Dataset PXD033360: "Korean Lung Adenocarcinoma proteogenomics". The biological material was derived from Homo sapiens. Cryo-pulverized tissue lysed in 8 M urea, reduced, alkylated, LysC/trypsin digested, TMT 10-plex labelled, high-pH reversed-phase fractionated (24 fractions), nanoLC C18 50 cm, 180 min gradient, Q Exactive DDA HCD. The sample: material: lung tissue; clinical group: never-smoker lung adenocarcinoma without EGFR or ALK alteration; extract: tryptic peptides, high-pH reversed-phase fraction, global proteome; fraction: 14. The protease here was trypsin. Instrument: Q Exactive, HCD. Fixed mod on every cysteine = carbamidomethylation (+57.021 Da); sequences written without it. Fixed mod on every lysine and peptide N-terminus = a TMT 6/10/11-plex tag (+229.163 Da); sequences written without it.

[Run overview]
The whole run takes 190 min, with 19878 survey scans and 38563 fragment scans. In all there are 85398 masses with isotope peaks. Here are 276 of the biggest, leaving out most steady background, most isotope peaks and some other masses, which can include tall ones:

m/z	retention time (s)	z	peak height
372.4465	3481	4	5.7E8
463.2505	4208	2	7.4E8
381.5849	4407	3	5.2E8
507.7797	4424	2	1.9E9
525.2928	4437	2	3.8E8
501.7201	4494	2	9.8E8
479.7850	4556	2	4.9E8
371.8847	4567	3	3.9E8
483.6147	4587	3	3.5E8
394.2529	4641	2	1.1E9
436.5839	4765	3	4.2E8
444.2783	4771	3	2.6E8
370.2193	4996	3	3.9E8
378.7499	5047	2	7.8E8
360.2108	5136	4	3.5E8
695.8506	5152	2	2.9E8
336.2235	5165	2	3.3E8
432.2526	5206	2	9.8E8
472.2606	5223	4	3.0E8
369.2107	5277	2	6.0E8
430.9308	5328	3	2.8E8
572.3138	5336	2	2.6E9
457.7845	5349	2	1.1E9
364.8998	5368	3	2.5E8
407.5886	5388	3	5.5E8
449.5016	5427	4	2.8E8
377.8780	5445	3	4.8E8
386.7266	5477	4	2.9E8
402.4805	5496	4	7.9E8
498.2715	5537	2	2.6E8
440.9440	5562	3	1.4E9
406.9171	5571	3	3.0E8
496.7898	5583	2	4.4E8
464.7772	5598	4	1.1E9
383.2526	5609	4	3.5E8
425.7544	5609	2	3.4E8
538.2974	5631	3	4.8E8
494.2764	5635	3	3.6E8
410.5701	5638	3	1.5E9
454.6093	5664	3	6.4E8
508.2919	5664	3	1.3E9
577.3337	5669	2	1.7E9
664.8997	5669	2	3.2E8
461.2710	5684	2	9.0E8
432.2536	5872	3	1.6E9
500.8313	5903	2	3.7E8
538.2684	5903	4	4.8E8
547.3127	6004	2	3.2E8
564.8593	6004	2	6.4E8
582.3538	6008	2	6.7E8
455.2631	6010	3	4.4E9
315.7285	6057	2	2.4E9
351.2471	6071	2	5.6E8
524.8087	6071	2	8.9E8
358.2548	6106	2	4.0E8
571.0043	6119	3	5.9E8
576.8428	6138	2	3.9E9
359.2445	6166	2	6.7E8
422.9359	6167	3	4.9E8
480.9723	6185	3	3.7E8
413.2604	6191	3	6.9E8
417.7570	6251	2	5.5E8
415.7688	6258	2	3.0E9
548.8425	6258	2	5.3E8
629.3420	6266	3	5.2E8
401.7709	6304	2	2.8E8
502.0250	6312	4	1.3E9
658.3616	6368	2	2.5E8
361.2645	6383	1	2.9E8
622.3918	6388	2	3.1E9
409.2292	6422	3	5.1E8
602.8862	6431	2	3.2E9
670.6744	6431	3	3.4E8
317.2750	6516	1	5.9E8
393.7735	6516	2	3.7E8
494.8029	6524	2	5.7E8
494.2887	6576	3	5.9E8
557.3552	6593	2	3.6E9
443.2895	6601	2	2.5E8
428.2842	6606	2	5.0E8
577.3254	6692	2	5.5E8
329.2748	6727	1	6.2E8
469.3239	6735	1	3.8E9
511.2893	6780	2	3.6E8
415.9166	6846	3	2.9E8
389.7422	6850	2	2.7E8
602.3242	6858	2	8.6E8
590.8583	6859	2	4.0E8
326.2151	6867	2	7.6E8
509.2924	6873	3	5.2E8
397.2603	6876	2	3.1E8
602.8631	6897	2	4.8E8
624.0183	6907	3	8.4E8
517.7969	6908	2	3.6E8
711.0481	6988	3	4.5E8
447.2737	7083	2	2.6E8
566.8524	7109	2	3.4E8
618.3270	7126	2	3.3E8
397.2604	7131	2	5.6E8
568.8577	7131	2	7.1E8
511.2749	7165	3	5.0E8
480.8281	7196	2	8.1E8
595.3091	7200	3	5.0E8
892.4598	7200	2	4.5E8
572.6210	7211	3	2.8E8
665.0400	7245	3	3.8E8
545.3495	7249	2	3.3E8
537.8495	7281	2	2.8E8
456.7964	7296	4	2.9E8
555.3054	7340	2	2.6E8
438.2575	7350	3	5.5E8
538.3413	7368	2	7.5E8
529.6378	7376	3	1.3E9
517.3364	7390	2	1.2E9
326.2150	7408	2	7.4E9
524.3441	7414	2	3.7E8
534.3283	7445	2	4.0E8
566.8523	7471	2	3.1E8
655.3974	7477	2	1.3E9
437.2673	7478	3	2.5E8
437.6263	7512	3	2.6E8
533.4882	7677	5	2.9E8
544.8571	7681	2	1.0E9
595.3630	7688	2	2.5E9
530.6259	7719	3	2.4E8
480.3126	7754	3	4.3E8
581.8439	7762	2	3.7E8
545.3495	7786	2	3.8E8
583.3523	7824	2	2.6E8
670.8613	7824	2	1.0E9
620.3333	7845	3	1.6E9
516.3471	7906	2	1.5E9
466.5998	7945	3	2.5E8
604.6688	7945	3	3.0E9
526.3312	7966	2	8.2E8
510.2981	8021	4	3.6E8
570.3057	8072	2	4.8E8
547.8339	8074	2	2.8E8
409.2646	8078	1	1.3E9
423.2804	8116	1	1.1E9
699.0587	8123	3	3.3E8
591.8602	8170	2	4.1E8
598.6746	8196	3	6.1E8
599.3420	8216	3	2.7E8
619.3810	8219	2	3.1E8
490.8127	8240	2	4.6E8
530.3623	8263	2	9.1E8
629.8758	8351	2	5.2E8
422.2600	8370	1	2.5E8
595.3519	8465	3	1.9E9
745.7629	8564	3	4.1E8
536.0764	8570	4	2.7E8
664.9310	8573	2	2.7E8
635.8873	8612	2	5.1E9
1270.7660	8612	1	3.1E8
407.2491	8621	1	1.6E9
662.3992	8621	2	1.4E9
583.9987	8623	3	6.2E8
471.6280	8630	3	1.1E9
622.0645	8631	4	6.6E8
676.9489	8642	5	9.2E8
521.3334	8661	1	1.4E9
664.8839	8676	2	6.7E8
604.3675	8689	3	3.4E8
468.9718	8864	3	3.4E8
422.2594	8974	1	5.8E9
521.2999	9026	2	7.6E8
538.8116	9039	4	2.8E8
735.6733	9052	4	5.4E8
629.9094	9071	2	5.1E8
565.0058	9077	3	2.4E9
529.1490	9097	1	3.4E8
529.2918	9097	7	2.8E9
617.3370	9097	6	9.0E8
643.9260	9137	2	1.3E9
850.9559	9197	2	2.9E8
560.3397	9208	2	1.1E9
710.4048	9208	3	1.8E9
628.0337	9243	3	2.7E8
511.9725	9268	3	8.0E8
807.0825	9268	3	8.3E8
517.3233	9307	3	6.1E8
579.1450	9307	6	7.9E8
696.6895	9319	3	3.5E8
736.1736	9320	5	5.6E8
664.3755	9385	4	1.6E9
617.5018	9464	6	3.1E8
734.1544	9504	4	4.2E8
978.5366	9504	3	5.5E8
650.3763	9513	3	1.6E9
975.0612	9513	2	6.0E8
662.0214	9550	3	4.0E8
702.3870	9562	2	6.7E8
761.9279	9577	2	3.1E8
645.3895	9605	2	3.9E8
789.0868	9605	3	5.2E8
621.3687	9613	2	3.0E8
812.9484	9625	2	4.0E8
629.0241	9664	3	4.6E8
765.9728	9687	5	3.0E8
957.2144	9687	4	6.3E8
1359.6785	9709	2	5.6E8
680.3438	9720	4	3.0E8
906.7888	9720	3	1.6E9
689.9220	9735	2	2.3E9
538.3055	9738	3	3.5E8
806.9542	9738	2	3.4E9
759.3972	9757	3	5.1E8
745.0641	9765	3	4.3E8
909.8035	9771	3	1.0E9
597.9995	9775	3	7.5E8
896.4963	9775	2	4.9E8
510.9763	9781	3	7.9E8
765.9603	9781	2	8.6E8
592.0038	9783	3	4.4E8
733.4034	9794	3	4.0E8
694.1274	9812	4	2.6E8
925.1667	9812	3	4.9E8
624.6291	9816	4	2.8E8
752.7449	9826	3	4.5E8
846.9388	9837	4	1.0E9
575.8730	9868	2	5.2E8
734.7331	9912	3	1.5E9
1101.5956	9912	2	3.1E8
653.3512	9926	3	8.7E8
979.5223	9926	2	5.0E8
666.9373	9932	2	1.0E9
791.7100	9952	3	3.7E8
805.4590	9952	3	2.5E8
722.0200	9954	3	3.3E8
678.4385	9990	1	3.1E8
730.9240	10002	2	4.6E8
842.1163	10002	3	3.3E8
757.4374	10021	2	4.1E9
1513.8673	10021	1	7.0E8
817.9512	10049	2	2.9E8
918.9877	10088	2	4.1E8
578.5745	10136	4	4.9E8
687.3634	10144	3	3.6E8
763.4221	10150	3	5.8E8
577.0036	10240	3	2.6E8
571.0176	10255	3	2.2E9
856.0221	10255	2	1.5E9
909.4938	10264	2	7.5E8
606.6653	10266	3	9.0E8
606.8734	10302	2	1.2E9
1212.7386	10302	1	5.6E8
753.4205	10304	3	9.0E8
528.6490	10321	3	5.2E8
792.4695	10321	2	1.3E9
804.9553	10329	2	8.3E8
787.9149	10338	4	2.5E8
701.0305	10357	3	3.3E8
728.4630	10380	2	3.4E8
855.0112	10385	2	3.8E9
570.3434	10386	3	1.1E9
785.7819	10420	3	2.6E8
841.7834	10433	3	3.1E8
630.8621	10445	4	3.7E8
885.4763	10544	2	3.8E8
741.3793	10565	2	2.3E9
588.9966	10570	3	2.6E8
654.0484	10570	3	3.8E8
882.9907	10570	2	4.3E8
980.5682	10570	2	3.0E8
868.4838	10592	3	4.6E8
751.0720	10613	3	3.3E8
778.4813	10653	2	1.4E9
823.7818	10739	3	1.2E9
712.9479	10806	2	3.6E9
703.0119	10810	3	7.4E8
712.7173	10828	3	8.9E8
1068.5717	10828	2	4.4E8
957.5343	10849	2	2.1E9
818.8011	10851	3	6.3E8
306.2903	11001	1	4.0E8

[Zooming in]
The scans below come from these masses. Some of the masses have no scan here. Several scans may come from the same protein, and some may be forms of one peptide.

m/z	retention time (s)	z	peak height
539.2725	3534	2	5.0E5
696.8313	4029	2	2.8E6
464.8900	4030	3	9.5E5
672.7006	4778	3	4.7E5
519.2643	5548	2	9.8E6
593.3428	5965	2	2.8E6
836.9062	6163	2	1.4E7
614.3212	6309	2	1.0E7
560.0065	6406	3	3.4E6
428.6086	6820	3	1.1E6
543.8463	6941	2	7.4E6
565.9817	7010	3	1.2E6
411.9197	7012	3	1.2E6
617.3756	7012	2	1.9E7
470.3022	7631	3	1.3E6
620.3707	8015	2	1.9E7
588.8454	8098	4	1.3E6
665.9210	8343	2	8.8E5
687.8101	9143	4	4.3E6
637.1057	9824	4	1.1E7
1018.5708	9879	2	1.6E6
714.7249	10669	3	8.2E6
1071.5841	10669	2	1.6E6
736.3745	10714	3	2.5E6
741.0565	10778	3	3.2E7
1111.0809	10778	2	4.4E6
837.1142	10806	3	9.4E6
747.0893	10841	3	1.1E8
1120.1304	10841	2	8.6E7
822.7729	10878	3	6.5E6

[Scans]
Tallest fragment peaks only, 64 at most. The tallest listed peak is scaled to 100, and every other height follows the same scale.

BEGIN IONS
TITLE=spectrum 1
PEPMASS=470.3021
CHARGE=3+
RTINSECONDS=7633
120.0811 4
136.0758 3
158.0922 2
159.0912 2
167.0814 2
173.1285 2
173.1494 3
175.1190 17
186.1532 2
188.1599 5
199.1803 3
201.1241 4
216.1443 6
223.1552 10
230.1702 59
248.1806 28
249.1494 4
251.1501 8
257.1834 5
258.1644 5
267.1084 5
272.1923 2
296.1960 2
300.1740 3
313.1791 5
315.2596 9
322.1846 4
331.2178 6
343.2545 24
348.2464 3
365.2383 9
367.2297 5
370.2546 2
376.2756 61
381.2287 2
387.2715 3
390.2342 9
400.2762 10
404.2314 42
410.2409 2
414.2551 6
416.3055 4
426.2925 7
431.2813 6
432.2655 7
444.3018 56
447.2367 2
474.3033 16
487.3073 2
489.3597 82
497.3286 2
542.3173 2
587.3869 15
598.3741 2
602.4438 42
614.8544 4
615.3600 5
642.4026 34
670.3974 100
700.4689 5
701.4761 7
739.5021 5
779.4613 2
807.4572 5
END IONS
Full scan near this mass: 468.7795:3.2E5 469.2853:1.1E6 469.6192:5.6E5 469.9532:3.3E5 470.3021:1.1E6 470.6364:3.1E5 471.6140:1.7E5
Sequences that fit:
* LTPEHLIK (very high)
Labelled peaks:
* 376.28 = y1
* 489.36 = y2
* 602.44 = y3
* 739.50 = y4
* 370.25 = y4^2+
* 343.25 = b1
* 444.30 = b2
* 670.40 = b4
* 807.46 = b5
* 404.23 = b5^2+
* 426.29 = b2-H2O
* 315.26 = a1
* 416.31 = a2
* 642.40 = a4
* 779.46 = a5
* 223.16 = internal-HL-CO
* 251.15 = internal-HL
* 267.11 = internal-EH
* 230.17 = whole tag

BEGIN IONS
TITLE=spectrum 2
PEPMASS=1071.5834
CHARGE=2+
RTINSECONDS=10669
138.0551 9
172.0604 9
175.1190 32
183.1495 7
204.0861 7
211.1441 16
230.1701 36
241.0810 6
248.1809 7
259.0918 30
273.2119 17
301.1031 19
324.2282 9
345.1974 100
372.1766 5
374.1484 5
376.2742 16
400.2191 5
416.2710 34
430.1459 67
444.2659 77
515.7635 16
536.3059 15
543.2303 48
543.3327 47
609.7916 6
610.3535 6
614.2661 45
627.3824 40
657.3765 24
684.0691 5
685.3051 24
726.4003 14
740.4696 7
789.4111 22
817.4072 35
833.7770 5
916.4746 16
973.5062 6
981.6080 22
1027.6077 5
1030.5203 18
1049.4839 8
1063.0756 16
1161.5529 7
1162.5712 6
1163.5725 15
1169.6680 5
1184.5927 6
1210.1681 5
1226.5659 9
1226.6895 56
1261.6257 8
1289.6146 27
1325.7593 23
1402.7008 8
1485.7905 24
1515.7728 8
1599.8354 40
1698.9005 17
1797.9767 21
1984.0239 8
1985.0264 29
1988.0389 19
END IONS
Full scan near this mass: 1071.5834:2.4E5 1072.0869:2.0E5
Sequences that fit:
* DVVNCVGGMGALLPLLER (very high)
Labelled peaks:
* 175.12 = y1
* 627.38 = y5
* 740.47 = y6
* 981.61 = y9
* 1169.67 = y11
* 1226.69 = y12
* 1325.76 = y13
* 1485.79 = y14
* 1599.84 = y15
* 1698.90 = y16
* 1797.98 = y17
* 345.20 = b1
* 444.27 = b2
* 543.33 = b3
* 657.38 = b4
* 817.41 = b5
* 916.47 = b6
* 973.51 = b7
* 1030.52 = b8
* 1161.55 = b9
* 1289.61 = b11
* 1402.70 = b12
* 1515.77 = b13
* 400.22 = y3-NH3
* 610.35 = y5-NH3
* 416.27 = a2
* 789.41 = a5
* 1261.63 = a11
* 1063.08 = precursor-NH3^2+
* 183.15 = internal-LP-CO
* 211.14 = internal-LP
* 324.23 = internal-LLP
* 374.15 = internal-VNC
* 230.17 = whole tag

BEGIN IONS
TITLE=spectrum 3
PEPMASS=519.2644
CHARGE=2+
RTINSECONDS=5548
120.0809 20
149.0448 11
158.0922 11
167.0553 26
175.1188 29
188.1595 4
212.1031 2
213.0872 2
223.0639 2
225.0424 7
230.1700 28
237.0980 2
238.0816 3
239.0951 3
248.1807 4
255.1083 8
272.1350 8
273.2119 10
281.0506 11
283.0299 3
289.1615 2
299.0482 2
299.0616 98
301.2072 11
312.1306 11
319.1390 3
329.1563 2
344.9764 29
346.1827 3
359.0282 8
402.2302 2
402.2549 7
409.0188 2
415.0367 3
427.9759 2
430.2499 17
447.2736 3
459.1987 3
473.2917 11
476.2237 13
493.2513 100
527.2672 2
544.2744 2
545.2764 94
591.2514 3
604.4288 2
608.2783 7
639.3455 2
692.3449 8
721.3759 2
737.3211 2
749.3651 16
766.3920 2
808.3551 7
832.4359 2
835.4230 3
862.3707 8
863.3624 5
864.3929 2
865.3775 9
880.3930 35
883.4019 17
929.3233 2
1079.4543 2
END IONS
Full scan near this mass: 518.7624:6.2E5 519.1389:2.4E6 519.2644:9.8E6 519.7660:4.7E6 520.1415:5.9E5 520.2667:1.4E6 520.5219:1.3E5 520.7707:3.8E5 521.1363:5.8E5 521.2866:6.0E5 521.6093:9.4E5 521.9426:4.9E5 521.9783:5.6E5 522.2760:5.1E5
Sequences that fit:
* AEDFGNR (very high)
Labelled peaks:
* 175.12 = y1
* 289.16 = y2
* 346.18 = y3
* 493.25 = y4
* 608.28 = y5
* 737.32 = y6
* 301.21 = b1
* 430.25 = b2
* 545.28 = b3
* 692.34 = b4
* 749.37 = b5
* 158.09 = y1-NH3
* 272.14 = y2-NH3
* 329.16 = y3-NH3
* 476.22 = y4-NH3
* 591.25 = y5-NH3
* 527.27 = b3-H2O
* 273.21 = a1
* 402.25 = a2
* 721.38 = a5
* 319.14 = internal-FGN
* 120.08 = imm(F)
* 230.17 = whole tag

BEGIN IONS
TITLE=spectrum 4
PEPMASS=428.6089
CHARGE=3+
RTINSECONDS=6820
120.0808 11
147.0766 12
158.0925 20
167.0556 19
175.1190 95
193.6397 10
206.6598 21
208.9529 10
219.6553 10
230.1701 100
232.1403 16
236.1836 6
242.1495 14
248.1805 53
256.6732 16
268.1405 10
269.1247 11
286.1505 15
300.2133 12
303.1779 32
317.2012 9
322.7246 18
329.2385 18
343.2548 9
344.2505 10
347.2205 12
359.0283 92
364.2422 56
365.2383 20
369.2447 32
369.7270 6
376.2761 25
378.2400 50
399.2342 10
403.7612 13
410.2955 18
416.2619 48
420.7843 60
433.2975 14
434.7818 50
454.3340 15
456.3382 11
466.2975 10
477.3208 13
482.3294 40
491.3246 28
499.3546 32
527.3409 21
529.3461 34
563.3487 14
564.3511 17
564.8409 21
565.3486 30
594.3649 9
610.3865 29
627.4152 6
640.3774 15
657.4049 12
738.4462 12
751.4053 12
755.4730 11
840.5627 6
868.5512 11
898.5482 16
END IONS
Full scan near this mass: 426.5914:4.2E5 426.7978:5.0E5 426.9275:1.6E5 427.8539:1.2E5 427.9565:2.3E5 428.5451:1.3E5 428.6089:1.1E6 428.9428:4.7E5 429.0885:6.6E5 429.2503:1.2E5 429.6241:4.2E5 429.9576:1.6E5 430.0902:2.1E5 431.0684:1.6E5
Sequences that fit:
* RLQQLLQR (very high)
Labelled peaks:
* 175.12 = y1
* 303.18 = y2
* 416.26 = y3
* 529.35 = y4
* 657.40 = y5
* 898.55 = y7
* 193.64 = b1^2+
* 499.35 = b2
* 627.42 = b3
* 755.47 = b4
* 378.24 = b4^2+
* 868.55 = b5
* 434.78 = b5^2+
* 491.32 = b6^2+
* 158.09 = y1-NH3
* 286.15 = y2-NH3
* 399.23 = y3-NH3
* 640.38 = y5-NH3
* 482.33 = b2-NH3
* 610.39 = b3-NH3
* 738.45 = b4-NH3
* 369.73 = b4-NH3^2+
* 840.56 = a5
* 230.17 = whole tag

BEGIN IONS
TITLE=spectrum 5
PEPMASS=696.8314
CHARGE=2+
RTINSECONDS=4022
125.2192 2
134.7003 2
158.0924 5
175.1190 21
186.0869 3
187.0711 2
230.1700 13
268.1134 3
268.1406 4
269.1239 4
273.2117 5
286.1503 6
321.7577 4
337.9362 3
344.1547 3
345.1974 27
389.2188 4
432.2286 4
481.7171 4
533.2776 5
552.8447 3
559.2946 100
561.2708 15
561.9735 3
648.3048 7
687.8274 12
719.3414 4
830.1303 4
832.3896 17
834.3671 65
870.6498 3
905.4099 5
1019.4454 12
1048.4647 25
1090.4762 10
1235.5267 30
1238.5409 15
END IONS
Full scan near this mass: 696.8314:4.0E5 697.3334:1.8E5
Sequences that fit:
* DSESADAGGAQR (very high)
Labelled peaks:
* 175.12 = y1
* 559.29 = y6
* 832.39 = y9
* 1048.46 = y11
* 345.20 = b1
* 432.23 = b2
* 561.27 = b3
* 648.30 = b4
* 719.34 = b5
* 834.37 = b6
* 905.41 = b7
* 1019.45 = b9
* 1090.48 = b10
* 158.09 = y1-NH3
* 286.15 = y2-NH3
* 533.28 = a3
* 687.83 = precursor-H2O^2+
* 186.09 = internal-AGG
* 187.07 = internal-AD
* 230.17 = whole tag

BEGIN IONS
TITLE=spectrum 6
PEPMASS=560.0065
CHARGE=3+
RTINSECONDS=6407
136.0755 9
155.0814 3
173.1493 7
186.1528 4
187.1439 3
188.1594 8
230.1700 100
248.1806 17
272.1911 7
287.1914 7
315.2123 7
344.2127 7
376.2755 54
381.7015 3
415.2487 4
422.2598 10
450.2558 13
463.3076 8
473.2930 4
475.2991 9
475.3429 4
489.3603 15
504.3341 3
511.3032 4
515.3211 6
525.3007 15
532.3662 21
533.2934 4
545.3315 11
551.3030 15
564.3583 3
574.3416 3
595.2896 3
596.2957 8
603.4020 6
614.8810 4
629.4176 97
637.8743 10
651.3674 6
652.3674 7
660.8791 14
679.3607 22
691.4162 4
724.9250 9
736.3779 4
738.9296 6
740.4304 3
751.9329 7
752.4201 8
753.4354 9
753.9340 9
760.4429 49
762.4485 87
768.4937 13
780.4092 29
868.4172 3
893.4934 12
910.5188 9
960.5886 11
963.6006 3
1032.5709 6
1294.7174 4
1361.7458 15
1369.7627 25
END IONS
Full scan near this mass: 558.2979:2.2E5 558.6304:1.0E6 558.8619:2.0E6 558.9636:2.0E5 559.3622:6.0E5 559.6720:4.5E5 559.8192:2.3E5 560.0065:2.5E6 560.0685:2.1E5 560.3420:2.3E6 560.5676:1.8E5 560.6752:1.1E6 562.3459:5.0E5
Sequences that fit:
* GYTQTLRPGVK (very high)
Labelled peaks:
* 376.28 = y1
* 475.34 = y2
* 532.37 = y3
* 629.42 = y4
* 315.21 = y4^2+
* 564.36 = y8^2+
* 614.88 = y9^2+
* 287.19 = b1
* 450.26 = b2
* 551.30 = b3
* 679.36 = b4
* 780.41 = b5
* 893.49 = b6
* 525.30 = b7^2+
* 768.49 = y5-NH3
* 533.29 = b3-H2O
* 1032.57 = b7-NH3
* 422.26 = a2
* 651.37 = a4
* 136.08 = imm(Y)
* 230.17 = whole tag

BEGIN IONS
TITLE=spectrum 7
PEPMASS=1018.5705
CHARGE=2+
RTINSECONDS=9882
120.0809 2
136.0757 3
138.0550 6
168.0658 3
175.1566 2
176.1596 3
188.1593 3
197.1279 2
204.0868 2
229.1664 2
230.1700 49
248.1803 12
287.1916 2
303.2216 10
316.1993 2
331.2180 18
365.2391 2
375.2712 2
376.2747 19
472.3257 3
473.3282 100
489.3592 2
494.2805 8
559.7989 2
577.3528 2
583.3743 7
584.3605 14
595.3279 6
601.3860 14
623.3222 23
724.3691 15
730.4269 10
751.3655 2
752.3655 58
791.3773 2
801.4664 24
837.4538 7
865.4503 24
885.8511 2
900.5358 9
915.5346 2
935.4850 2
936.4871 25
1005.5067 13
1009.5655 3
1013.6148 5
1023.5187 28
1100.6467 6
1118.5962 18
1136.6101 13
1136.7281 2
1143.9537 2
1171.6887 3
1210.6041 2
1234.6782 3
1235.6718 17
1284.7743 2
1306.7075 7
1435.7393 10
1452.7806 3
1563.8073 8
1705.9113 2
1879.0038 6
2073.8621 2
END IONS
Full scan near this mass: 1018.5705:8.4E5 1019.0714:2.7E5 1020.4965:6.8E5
Sequences that fit:
* TYEEIASLVAEQPK (very high)
Labelled peaks:
* 376.27 = y1
* 473.33 = y2
* 601.39 = y3
* 730.43 = y4
* 801.47 = y5
* 900.54 = y6
* 1013.61 = y7
* 1100.65 = y8
* 1171.69 = y9
* 1284.77 = y10
* 1705.91 = y13
* 331.22 = b1
* 494.28 = b2
* 623.32 = b3
* 752.37 = b4
* 865.45 = b5
* 936.49 = b6
* 1023.52 = b7
* 1136.61 = b8
* 1235.67 = b9
* 1306.71 = b10
* 1435.74 = b11
* 1563.81 = b12
* 583.37 = y3-H2O
* 584.36 = y3-NH3
* 1005.51 = b7-H2O
* 1118.60 = b8-H2O
* 303.22 = a1
* 595.33 = a3
* 724.37 = a4
* 837.45 = a5
* 1009.57 = precursor-H2O^2+
* 136.08 = imm(Y)
* 230.17 = whole tag

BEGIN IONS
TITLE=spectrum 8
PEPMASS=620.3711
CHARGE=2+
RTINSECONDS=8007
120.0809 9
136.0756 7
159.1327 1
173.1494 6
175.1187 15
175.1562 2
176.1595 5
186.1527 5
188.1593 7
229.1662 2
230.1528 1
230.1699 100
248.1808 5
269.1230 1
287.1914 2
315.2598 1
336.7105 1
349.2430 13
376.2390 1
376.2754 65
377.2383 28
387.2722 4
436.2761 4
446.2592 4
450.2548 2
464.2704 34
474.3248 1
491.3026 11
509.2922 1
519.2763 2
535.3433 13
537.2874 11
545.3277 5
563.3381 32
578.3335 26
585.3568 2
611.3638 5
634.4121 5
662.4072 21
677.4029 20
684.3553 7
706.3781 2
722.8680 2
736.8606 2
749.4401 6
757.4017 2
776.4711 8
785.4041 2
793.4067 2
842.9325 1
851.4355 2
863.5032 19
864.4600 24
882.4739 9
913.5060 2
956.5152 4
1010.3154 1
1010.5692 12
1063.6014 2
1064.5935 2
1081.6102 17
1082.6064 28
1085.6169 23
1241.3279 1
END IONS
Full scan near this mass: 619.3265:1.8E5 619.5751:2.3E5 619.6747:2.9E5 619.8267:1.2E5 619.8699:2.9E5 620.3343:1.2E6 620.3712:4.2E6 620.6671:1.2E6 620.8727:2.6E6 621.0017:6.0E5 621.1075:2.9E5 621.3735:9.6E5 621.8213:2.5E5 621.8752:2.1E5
Sequences that fit:
* FSVVSDK (very high)
Labelled peaks:
* 376.28 = y1
* 491.30 = y2
* 578.33 = y3
* 677.40 = y4
* 776.47 = y5
* 863.50 = y6
* 377.24 = b1
* 464.27 = b2
* 563.34 = b3
* 662.41 = b4
* 749.44 = b5
* 864.46 = b6
* 446.26 = b2-H2O
* 545.33 = b3-H2O
* 349.24 = a1
* 436.28 = a2
* 535.34 = a3
* 634.41 = a4
* 611.36 = precursor-H2O^2+
* 120.08 = imm(F)
* 230.17 = whole tag

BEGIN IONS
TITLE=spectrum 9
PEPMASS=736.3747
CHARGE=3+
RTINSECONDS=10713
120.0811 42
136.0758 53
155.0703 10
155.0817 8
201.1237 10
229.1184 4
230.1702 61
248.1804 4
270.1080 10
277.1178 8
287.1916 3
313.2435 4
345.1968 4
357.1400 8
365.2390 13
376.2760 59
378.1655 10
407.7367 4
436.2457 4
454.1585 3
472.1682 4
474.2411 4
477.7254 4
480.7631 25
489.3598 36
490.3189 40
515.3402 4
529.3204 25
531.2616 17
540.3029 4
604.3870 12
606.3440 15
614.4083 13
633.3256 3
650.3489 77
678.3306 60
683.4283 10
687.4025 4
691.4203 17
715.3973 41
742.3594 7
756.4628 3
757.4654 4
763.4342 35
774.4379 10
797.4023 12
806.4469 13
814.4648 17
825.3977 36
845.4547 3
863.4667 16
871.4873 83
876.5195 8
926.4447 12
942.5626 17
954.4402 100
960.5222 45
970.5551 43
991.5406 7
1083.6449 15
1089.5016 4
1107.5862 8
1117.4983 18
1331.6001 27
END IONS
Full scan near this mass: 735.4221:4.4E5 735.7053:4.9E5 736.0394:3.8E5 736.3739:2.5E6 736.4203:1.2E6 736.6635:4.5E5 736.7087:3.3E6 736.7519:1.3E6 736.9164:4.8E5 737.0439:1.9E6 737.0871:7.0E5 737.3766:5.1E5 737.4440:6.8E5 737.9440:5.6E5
Sequences that fit:
* DEGFFEYVDILCNK (very high)
Labelled peaks:
* 376.28 = y1
* 490.32 = y2
* 650.35 = y3
* 763.43 = y4
* 876.52 = y5
* 991.54 = y6
* 345.20 = b1
* 474.24 = b2
* 531.26 = b3
* 678.33 = b4
* 825.40 = b5
* 954.44 = b6
* 1117.50 = b7
* 1331.60 = b9
* 633.33 = y3-NH3
* 797.40 = a5
* 926.44 = a6
* 201.12 = internal-DI-CO
* 229.12 = internal-DI
* 277.12 = internal-FE
* 378.17 = internal-YVD
* 120.08 = imm(F)
* 136.08 = imm(Y)
* 230.17 = whole tag

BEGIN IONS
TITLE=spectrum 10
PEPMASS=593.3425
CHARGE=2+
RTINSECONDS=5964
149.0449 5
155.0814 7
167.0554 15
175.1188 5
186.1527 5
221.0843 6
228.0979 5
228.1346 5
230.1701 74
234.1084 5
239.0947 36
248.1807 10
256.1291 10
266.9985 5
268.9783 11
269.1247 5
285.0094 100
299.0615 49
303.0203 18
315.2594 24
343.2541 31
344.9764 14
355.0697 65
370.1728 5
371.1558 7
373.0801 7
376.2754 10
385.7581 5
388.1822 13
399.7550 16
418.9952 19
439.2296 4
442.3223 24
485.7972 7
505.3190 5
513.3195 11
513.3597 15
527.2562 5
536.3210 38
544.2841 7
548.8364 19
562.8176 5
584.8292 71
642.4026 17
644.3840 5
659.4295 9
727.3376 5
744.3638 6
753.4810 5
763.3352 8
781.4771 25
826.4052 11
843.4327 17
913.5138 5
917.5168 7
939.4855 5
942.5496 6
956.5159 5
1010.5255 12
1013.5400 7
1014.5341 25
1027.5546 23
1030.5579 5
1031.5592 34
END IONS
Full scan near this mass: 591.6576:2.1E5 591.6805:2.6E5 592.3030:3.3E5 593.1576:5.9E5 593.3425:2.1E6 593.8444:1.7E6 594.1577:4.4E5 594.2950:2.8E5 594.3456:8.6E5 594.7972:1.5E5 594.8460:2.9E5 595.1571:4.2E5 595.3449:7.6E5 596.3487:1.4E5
Sequences that fit:
* IVAERPGTN (very high)
Labelled peaks:
* 234.11 = y2
* 388.18 = y4
* 544.28 = y5
* 744.36 = y7
* 843.43 = y8
* 343.25 = b1
* 442.32 = b2
* 513.36 = b3
* 642.40 = b4
* 399.76 = b5^2+
* 370.17 = y4-H2O
* 371.16 = y4-NH3
* 527.26 = y5-NH3
* 727.34 = y7-NH3
* 826.41 = y8-NH3
* 781.48 = b5-NH3
* 315.26 = a1
* 584.83 = precursor-NH3^2+
* 256.13 = internal-PGT
* 230.17 = whole tag

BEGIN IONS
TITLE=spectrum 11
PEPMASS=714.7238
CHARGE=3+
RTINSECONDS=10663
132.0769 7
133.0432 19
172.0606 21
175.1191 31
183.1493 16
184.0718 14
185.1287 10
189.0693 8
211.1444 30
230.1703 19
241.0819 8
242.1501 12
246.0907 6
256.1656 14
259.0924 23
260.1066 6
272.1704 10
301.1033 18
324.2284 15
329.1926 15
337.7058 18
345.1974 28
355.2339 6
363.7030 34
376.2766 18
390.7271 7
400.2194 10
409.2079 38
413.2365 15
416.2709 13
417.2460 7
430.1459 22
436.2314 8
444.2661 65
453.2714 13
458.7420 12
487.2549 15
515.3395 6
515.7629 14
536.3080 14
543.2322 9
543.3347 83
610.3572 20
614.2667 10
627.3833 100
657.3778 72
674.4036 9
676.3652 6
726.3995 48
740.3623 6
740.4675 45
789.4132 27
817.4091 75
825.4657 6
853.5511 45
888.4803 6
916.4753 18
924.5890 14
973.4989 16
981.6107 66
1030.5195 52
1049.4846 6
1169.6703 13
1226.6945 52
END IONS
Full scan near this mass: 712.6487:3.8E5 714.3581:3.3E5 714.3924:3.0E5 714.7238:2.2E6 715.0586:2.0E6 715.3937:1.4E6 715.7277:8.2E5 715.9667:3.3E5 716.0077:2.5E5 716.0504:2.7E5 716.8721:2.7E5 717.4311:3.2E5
The same neutral mass as scan 2, in a different charge state and at about the same time. Recurring here: scan 2's b7, b8, y1, y5, y6, y9, y11 and y12.
Sequences that fit:
* DVVNCVGGMGALLPLLER (very high)
Labelled peaks:
* 175.12 = y1
* 417.25 = y3
* 627.38 = y5
* 740.47 = y6
* 853.55 = y7
* 924.59 = y8
* 981.61 = y9
* 1169.67 = y11
* 1226.69 = y12
* 345.20 = b1
* 444.27 = b2
* 543.33 = b3
* 657.38 = b4
* 817.41 = b5
* 916.48 = b6
* 973.50 = b7
* 1030.52 = b8
* 400.22 = y3-NH3
* 610.36 = y5-NH3
* 416.27 = a2
* 515.34 = a3
* 789.41 = a5
* 888.48 = a6
* 183.15 = internal-LP-CO
* 185.13 = internal-AL
* 189.07 = internal-GM
* 211.14 = internal-LP
* 242.15 = internal-GAL
* 246.09 = internal-GGM
* 260.11 = internal-CV
* 324.23 = internal-LLP
* 355.23 = internal-GALL
* 453.27 = internal-PLLE
* 133.04 = imm(C(cam))
* 230.17 = whole tag

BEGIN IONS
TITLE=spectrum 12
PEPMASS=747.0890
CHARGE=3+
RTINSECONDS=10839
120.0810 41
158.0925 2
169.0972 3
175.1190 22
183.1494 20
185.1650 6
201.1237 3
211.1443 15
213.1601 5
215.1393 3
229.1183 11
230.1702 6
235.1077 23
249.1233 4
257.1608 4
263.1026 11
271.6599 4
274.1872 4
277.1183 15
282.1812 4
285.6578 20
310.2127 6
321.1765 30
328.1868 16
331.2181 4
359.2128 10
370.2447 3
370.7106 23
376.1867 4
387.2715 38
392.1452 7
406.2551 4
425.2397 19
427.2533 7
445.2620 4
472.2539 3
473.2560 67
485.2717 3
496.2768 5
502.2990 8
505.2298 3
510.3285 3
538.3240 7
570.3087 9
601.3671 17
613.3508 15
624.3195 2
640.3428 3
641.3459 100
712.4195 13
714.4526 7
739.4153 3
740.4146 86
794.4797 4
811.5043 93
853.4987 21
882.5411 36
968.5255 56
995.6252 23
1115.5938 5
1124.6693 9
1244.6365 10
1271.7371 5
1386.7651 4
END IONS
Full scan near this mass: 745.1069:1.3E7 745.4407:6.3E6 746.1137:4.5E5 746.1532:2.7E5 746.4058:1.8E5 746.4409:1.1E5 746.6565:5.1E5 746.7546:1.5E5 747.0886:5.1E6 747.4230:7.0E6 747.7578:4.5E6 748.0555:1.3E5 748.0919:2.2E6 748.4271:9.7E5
Sequences that fit:
* ENPAVIDFELAPIVDLVR (very high)
Labelled peaks:
* 175.12 = y1
* 274.19 = y2
* 387.27 = y3
* 502.30 = y4
* 601.37 = y5
* 714.45 = y6
* 811.50 = y7
* 406.26 = y7^2+
* 882.54 = y8
* 995.63 = y9
* 1124.67 = y10
* 1271.74 = y11
* 1386.77 = y12
* 359.21 = b1
* 473.26 = b2
* 570.31 = b3
* 641.35 = b4
* 740.41 = b5
* 853.50 = b6
* 968.53 = b7
* 1115.59 = b8
* 1244.64 = b9
* 158.09 = y1-NH3
* 257.16 = y2-NH3
* 370.24 = y3-NH3
* 485.27 = y4-NH3
* 794.48 = y7-NH3
* 624.32 = b4-NH3
* 331.22 = a1
* 445.26 = a2
* 613.35 = a4
* 712.42 = a5
* 169.10 = internal-PA
* 183.15 = internal-PI-CO
* 185.17 = internal-VI-CO
* 201.12 = internal-ID-CO
* 211.14 = internal-PI
* 213.16 = internal-VI
* 229.12 = internal-ID
* 235.11 = internal-DF-CO
* 249.12 = internal-FE-CO
* 263.10 = internal-DF
* 277.12 = internal-FE
* 282.18 = internal-LAP
* 310.21 = internal-PIV
* 328.19 = internal-VID
* 376.19 = internal-IDF
* 392.15 = internal-DFE
* 425.24 = internal-PIVD
* 427.25 = internal-VDLV
* 496.28 = internal-PAVID
* 505.23 = internal-IDFE
* 538.32 = internal-PIVDL
* 120.08 = imm(F)
* 230.17 = whole tag

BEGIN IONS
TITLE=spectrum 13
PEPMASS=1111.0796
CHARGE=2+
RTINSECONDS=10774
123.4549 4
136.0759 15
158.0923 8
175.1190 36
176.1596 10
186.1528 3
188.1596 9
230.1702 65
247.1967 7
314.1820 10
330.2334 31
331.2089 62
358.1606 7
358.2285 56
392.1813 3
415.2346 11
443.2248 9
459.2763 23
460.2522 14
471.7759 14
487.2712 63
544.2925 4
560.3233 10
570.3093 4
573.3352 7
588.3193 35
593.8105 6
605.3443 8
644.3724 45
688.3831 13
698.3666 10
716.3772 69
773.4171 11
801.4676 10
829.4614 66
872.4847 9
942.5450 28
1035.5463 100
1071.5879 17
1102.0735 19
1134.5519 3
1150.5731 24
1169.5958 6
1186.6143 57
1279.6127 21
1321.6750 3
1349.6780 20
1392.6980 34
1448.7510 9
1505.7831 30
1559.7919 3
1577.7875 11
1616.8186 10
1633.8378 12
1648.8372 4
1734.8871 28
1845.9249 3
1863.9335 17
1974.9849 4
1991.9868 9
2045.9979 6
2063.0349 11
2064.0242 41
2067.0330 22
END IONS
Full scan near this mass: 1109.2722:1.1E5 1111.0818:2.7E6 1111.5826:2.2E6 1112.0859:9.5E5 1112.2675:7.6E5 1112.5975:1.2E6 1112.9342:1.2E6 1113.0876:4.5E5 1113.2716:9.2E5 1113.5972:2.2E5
Sequences that fit:
* QETQLLEDYVEAIEGVR (very high)
Labelled peaks:
* 175.12 = y1
* 331.21 = y3
* 460.25 = y4
* 573.34 = y5
* 644.37 = y6
* 773.42 = y7
* 872.48 = y8
* 1035.55 = y9
* 1150.57 = y10
* 1279.61 = y11
* 1392.70 = y12
* 1505.78 = y13
* 1633.84 = y14
* 1734.89 = y15
* 1863.93 = y16
* 358.23 = b1
* 487.27 = b2
* 588.32 = b3
* 716.38 = b4
* 829.46 = b5
* 942.55 = b6
* 1071.59 = b7
* 1186.61 = b8
* 1349.68 = b9
* 1448.75 = b10
* 1577.79 = b11
* 1648.84 = b12
* 158.09 = y1-NH3
* 314.18 = y3-NH3
* 443.22 = y4-NH3
* 1616.82 = y14-NH3
* 1845.92 = y16-H2O
* 570.31 = b3-H2O
* 698.37 = b4-H2O
* 1169.60 = b8-NH3
* 1559.79 = b11-H2O
* 330.23 = a1
* 459.28 = a2
* 560.32 = a3
* 688.38 = a4
* 801.47 = a5
* 1321.68 = a9
* 1102.07 = precursor-H2O^2+
* 358.16 = internal-LED
* 392.18 = internal-YVE
* 136.08 = imm(Y)
* 230.17 = whole tag

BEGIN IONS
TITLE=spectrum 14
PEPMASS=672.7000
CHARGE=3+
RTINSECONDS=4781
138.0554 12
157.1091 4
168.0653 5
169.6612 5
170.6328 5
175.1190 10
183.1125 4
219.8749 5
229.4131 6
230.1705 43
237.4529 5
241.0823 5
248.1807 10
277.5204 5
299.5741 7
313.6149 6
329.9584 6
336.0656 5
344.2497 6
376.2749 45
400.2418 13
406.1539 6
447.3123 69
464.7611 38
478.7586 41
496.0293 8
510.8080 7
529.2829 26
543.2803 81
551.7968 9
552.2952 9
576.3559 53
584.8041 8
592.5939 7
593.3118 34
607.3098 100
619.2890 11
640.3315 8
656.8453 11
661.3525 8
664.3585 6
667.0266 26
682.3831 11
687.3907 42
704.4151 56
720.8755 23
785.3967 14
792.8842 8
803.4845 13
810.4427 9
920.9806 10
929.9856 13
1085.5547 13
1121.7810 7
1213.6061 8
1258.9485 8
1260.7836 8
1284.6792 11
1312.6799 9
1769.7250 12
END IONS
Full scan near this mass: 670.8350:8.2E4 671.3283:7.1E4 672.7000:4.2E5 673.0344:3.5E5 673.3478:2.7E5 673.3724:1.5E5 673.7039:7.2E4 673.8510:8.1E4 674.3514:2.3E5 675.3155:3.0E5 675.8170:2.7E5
Sequences that fit:
* RQQGQEEQVQEAK (very high)
Labelled peaks:
* 376.27 = y1
* 447.31 = y2
* 576.36 = y3
* 704.42 = y4
* 803.48 = y5
* 478.76 = b6^2+
* 1085.55 = b7
* 543.28 = b7^2+
* 1213.61 = b8
* 607.31 = b8^2+
* 1312.68 = b9
* 656.85 = b9^2+
* 720.88 = b10^2+
* 785.40 = b11^2+
* 687.39 = y4-NH3
* 682.38 = b4-NH3
* 810.44 = b5-NH3
* 1284.68 = a9
* 667.03 = precursor-NH3^3+
* 230.17 = whole tag

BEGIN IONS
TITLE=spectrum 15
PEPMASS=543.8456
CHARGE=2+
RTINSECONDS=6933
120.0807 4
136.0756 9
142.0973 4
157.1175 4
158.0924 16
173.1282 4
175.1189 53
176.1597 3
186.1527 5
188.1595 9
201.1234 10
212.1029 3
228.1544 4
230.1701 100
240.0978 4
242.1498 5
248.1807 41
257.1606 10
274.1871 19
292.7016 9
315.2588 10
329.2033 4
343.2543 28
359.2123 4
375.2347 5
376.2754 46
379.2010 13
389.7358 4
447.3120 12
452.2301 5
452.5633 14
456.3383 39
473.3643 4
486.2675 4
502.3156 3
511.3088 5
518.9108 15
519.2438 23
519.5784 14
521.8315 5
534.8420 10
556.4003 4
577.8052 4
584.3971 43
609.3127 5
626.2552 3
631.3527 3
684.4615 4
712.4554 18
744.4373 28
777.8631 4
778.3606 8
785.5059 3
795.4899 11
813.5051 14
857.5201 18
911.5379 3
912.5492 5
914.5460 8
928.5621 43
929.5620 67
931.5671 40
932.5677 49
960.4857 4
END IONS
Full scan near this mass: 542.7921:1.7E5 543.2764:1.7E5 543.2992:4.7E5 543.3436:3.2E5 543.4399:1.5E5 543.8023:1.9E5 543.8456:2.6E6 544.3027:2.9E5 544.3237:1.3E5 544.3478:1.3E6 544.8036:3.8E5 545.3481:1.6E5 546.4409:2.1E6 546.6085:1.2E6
Sequences that fit:
* LLQQTVR (very high)
Labelled peaks:
* 175.12 = y1
* 274.19 = y2
* 375.23 = y3
* 631.35 = y5
* 744.44 = y6
* 343.25 = b1
* 456.34 = b2
* 584.40 = b3
* 712.46 = b4
* 813.51 = b5
* 158.09 = y1-NH3
* 257.16 = y2-NH3
* 486.27 = y4-NH3
* 795.49 = b5-H2O
* 315.26 = a1
* 556.40 = a3
* 684.46 = a4
* 785.51 = a5
* 534.84 = precursor-H2O^2+
* 230.17 = whole tag

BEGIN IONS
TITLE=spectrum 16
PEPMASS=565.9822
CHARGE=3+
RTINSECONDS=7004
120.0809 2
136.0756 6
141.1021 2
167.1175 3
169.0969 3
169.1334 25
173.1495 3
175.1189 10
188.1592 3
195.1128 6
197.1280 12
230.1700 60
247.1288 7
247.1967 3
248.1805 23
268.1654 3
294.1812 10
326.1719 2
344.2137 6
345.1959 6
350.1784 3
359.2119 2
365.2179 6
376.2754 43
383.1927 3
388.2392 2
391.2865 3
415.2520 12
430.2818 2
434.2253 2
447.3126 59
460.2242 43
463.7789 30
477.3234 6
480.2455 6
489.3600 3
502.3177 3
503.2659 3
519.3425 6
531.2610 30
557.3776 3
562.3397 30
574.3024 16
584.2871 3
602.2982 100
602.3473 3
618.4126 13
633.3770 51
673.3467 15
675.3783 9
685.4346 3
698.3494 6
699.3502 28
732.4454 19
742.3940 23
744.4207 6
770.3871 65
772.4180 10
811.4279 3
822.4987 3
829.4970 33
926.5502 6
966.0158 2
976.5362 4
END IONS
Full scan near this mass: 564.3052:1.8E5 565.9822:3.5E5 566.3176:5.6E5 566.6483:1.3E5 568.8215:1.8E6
Sequences that fit:
* DDAAPAPPVADAK (very high)
Labelled peaks:
* 376.28 = y1
* 447.31 = y2
* 562.34 = y3
* 633.38 = y4
* 732.45 = y5
* 829.50 = y6
* 415.25 = y6^2+
* 926.55 = y7
* 463.78 = y7^2+
* 345.20 = b1
* 460.22 = b2
* 531.26 = b3
* 602.30 = b4
* 699.35 = b5
* 770.39 = b6
* 430.28 = y2-NH3
* 584.29 = b4-H2O
* 503.27 = a3
* 574.30 = a4
* 742.39 = a6
* 141.10 = internal-AP-CO
* 167.12 = internal-PP-CO
* 169.10 = internal-AP
* 169.13 = internal-PV-CO
* 195.11 = internal-PP
* 197.13 = internal-PV
* 268.17 = internal-PVA
* 294.18 = internal-PPV
* 365.22 = internal-APPV
* 383.19 = internal-PVAD
* 480.25 = internal-PPVAD
* 230.17 = whole tag

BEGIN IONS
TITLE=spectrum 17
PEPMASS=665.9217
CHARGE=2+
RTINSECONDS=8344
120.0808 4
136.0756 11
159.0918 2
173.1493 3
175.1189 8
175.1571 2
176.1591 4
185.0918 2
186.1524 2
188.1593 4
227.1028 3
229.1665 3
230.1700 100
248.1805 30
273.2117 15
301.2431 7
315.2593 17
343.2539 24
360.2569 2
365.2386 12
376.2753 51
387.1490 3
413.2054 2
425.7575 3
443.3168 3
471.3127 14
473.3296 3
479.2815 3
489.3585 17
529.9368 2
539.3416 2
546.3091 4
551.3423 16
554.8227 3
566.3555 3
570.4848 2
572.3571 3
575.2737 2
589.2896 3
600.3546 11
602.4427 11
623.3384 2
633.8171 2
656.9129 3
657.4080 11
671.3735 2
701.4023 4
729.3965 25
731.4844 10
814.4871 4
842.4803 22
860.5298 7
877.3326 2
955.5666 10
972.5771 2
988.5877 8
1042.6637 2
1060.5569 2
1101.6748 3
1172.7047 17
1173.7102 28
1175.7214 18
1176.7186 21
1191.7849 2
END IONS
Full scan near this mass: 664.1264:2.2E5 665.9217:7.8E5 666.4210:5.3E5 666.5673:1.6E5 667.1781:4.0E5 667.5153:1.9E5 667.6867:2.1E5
Sequences that fit:
* LQEELLK (high)
* LQEEIIK (very low)
I/L variants: identical fragment masses.
Labelled peaks for the first candidate:
* 376.28 = y1
* 489.36 = y2
* 602.44 = y3
* 731.48 = y4
* 860.53 = y5
* 988.59 = y6
* 343.25 = b1
* 471.31 = b2
* 600.35 = b3
* 729.40 = b4
* 842.48 = b5
* 955.57 = b6
* 315.26 = a1
* 443.32 = a2
* 572.36 = a3
* 701.40 = a4
* 814.49 = a5
* 656.91 = precursor-H2O^2+
* 657.41 = precursor-NH3^2+
* 387.15 = internal-QEE
* 230.17 = whole tag

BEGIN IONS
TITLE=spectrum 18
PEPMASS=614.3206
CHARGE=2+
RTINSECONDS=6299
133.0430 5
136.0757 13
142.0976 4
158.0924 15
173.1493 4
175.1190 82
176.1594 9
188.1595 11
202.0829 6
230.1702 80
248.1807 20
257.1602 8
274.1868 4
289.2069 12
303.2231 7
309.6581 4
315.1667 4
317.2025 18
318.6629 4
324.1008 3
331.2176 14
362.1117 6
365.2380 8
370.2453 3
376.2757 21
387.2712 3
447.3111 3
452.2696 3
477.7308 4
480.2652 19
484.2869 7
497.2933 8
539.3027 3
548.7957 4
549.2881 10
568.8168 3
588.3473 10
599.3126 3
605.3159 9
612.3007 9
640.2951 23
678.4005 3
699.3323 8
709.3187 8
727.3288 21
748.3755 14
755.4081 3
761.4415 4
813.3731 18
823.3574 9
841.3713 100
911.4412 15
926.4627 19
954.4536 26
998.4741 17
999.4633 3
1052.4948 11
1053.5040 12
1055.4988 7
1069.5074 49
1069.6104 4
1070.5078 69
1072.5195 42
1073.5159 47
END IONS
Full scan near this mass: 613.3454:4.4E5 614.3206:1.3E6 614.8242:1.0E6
Sequences that fit:
* SYCSNLVR (very high)
Labelled peaks:
* 175.12 = y1
* 274.19 = y2
* 387.27 = y3
* 588.35 = y5
* 748.38 = y6
* 911.44 = y7
* 317.20 = b1
* 480.27 = b2
* 640.30 = b3
* 727.33 = b4
* 841.37 = b5
* 954.45 = b6
* 158.09 = y1-NH3
* 257.16 = y2-NH3
* 370.25 = y3-NH3
* 484.29 = y4-NH3
* 709.32 = b4-H2O
* 823.36 = b5-H2O
* 289.21 = a1
* 452.27 = a2
* 612.30 = a3
* 699.33 = a4
* 813.37 = a5
* 926.46 = a6
* 605.32 = precursor-H2O^2+
* 202.08 = internal-SN
* 315.17 = internal-SNL
* 324.10 = internal-YC
* 362.11 = internal-CSN
* 133.04 = imm(C(cam))
* 136.08 = imm(Y)
* 230.17 = whole tag

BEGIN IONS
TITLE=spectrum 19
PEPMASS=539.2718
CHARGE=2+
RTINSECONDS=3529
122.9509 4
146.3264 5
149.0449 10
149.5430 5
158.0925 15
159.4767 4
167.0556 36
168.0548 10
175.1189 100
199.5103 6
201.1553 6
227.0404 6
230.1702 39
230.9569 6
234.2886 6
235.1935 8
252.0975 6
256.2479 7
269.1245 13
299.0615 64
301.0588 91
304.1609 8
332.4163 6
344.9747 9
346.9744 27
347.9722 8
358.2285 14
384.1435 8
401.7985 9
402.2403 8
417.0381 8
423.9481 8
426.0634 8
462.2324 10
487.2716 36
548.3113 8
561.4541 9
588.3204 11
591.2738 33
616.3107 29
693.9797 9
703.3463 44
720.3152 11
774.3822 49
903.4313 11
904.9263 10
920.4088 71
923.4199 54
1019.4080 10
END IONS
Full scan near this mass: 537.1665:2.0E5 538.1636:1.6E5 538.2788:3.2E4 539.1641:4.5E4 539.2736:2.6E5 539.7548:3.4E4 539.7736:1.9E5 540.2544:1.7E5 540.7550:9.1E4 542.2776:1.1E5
Sequences that fit:
* QEESAER (very high)
Labelled peaks:
* 175.12 = y1
* 304.16 = y2
* 462.23 = y4
* 591.27 = y5
* 720.32 = y6
* 358.23 = b1
* 487.27 = b2
* 616.31 = b3
* 703.35 = b4
* 774.38 = b5
* 903.43 = b6
* 158.09 = y1-NH3
* 588.32 = a3
* 230.17 = whole tag

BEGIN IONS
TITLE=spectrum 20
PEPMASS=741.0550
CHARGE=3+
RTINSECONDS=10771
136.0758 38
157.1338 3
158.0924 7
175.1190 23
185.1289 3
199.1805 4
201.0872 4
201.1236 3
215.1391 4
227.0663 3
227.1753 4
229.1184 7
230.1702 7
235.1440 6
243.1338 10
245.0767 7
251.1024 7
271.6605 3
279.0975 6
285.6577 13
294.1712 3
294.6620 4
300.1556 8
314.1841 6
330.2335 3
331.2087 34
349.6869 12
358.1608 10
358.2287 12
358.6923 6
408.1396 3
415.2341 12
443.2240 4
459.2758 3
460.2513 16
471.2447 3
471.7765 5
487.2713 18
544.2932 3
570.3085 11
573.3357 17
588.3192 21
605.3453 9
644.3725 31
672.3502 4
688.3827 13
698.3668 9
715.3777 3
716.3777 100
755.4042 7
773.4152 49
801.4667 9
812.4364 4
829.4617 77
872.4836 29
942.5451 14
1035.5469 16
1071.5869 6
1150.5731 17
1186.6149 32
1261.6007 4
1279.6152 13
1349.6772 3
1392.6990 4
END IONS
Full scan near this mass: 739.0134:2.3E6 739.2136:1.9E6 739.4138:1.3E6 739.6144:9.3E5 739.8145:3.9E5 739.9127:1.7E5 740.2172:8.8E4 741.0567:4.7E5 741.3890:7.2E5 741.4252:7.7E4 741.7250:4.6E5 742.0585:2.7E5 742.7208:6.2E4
Same neutral mass as scan 13, at another charge and at about the same time. The peaks in common include scan 13's y5, y6, y7, y8, y9, y10, y11 and y12.
Sequences that fit:
* QETQLLEDYVEAIEGVR (very high)
Labelled peaks:
* 175.12 = y1
* 331.21 = y3
* 460.25 = y4
* 573.34 = y5
* 644.37 = y6
* 773.42 = y7
* 872.48 = y8
* 1035.55 = y9
* 1150.57 = y10
* 1279.62 = y11
* 1392.70 = y12
* 358.23 = b1
* 487.27 = b2
* 588.32 = b3
* 716.38 = b4
* 829.46 = b5
* 942.55 = b6
* 1071.59 = b7
* 1186.61 = b8
* 1349.68 = b9
* 158.09 = y1-NH3
* 314.18 = y3-NH3
* 443.22 = y4-NH3
* 755.40 = y7-H2O
* 1261.60 = y11-H2O
* 570.31 = b3-H2O
* 698.37 = b4-H2O
* 812.44 = b5-NH3
* 330.23 = a1
* 459.28 = a2
* 688.38 = a4
* 801.47 = a5
* 157.13 = internal-AI-CO
* 185.13 = internal-AI
* 199.18 = internal-LL-CO
* 201.09 = internal-EA
* 201.12 = internal-VE-CO
* 215.14 = internal-LE-CO
* 227.07 = internal-ED-H2O
* 227.18 = internal-LL
* 229.12 = internal-VE
* 243.13 = internal-LE
* 245.08 = internal-ED
* 251.10 = internal-DY-CO
* 279.10 = internal-DY
* 300.16 = internal-VEA
* 358.16 = internal-LED
* 408.14 = internal-EDY
* 471.24 = internal-LLED
* 136.08 = imm(Y)
* 230.17 = whole tag

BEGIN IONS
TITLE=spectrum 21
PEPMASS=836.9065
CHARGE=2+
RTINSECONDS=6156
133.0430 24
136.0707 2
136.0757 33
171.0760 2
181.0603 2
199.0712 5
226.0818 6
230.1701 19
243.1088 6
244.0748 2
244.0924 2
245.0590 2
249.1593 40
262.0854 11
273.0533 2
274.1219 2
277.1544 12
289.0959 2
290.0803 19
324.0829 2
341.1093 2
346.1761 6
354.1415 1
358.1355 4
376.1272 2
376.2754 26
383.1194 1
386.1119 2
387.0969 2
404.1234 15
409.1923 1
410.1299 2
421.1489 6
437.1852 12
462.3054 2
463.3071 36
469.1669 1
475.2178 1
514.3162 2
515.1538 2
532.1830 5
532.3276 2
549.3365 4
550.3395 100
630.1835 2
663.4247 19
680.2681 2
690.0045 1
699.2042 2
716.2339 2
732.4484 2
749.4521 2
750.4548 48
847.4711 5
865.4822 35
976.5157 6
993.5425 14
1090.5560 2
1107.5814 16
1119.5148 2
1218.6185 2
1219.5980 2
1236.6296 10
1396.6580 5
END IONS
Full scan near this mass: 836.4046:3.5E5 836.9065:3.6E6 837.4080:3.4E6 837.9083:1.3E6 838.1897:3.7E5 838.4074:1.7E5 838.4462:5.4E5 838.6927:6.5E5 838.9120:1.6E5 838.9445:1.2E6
Sequences that fit: no reliable match

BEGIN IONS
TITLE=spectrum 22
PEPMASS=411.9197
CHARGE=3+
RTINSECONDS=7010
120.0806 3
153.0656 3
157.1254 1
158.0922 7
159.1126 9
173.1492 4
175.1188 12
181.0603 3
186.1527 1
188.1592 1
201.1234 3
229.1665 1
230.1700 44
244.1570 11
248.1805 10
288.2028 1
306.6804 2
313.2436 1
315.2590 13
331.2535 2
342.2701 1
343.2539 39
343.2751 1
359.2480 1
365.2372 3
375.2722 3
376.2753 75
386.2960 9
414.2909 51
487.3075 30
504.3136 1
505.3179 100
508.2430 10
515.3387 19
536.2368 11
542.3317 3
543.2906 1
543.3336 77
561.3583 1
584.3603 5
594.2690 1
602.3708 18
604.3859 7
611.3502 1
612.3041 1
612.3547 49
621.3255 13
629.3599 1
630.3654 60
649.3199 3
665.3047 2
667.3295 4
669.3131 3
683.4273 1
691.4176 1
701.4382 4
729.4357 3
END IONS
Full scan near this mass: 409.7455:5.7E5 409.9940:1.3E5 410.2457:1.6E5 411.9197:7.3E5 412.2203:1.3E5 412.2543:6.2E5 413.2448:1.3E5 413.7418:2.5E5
Sequences that fit:
* LAESVEK (very high)
Labelled peaks:
* 376.28 = y1
* 505.32 = y2
* 604.39 = y3
* 691.42 = y4
* 343.25 = b1
* 414.29 = b2
* 543.33 = b3
* 630.37 = b4
* 729.44 = b5
* 359.25 = y1-NH3
* 487.31 = y2-H2O
* 244.16 = y2-H2O^2+
* 612.35 = b4-H2O
* 315.26 = a1
* 386.30 = a2
* 515.34 = a3
* 602.37 = a4
* 701.44 = a5
* 230.17 = whole tag

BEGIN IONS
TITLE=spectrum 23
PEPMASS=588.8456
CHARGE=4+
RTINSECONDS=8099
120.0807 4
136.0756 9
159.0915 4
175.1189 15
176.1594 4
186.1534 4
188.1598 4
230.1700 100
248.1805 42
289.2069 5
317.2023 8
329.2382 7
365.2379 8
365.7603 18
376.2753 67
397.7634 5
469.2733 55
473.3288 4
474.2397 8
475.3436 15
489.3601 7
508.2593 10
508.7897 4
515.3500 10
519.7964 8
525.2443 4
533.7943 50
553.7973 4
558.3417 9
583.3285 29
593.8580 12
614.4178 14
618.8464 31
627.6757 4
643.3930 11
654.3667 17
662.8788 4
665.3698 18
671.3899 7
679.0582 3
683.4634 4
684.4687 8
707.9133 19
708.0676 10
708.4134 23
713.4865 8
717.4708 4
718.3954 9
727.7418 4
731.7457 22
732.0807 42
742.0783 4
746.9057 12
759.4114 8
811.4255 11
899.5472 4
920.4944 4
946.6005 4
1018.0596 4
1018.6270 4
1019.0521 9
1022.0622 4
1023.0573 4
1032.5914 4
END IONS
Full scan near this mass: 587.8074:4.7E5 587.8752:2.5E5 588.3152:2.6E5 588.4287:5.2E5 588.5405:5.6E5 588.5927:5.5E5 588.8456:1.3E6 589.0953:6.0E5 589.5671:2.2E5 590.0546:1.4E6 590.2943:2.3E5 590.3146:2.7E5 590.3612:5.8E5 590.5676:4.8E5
Sequences that fit: not identified

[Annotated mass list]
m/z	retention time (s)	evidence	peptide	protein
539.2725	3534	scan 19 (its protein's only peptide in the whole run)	QEESAER	EEFSEC (rests on one peptide)
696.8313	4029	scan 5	DSESADAGGAQR	SNX9
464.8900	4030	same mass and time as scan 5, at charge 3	DSESADAGGAQR	SNX9
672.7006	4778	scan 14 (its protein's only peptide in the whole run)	RQQGQEEQVQEAK	ANK1 (rests on one peptide)
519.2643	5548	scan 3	AEDFGNR	MAN1B1
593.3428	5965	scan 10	IVAERPGTN	TRIM28
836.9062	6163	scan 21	unassigned	-
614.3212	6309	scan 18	SYCSNLVR	SUPT16H
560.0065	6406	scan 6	GYTQTLRPGVK	VDAC3 (or a close relative)
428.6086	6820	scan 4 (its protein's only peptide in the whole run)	RLQQLLQR	ING2 (rests on one peptide)
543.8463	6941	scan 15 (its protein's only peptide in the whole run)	LLQQTVR	TBC1D2B (or a close relative) (rests on one peptide)
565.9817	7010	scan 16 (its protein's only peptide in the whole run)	DDAAPAPPVADAK	AKAP1 (rests on one peptide)
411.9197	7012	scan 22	LAESVEK	SUPT16H
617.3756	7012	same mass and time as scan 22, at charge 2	LAESVEK	SUPT16H
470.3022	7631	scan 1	LTPEHLIK	EP400
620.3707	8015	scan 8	FSVVSDK	SUPT16H
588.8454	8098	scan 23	unassigned	-
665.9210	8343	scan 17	LQEELLK	SUPT16H (or a close relative)
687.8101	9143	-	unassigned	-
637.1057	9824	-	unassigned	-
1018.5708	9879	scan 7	TYEEIASLVAEQPK	SNX9
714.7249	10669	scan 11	DVVNCVGGMGALLPLLER	NBEAL2
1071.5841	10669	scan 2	DVVNCVGGMGALLPLLER	NBEAL2
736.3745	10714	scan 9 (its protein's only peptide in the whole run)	DEGFFEYVDILCNK	SAMD8 (rests on one peptide)
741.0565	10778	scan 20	QETQLLEDYVEAIEGVR	MAN1B1
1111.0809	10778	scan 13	QETQLLEDYVEAIEGVR	MAN1B1
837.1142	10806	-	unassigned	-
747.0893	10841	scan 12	ENPAVIDFELAPIVDLVR	C6
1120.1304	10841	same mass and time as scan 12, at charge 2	ENPAVIDFELAPIVDLVR	C6
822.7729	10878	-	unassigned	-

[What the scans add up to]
- Scans 3, 13 and 20: 2 peptides of Endoplasmic reticulum mannosyl-oligosaccharide 1,2-alpha-mannosidase (MAN1B1, Q9UKM7). These scans cover residues 355-361 and 479-495 of its 699 residues.
- Scans 5 and 7: 2 peptides of Sorting nexin-9 (SNX9, Q9Y5X1). These scans cover residues 180-191 and 470-483 of its 595 residues.
- Scans 8, 17, 18 and 22: 4 peptides of FACT complex subunit SPT16 (SUPT16H, Q9Y5B9). These scans cover residues 217-223, 257-263, 281-288 and 308-314 of its 1047 residues. 1 of the peptides could also come from a close relative.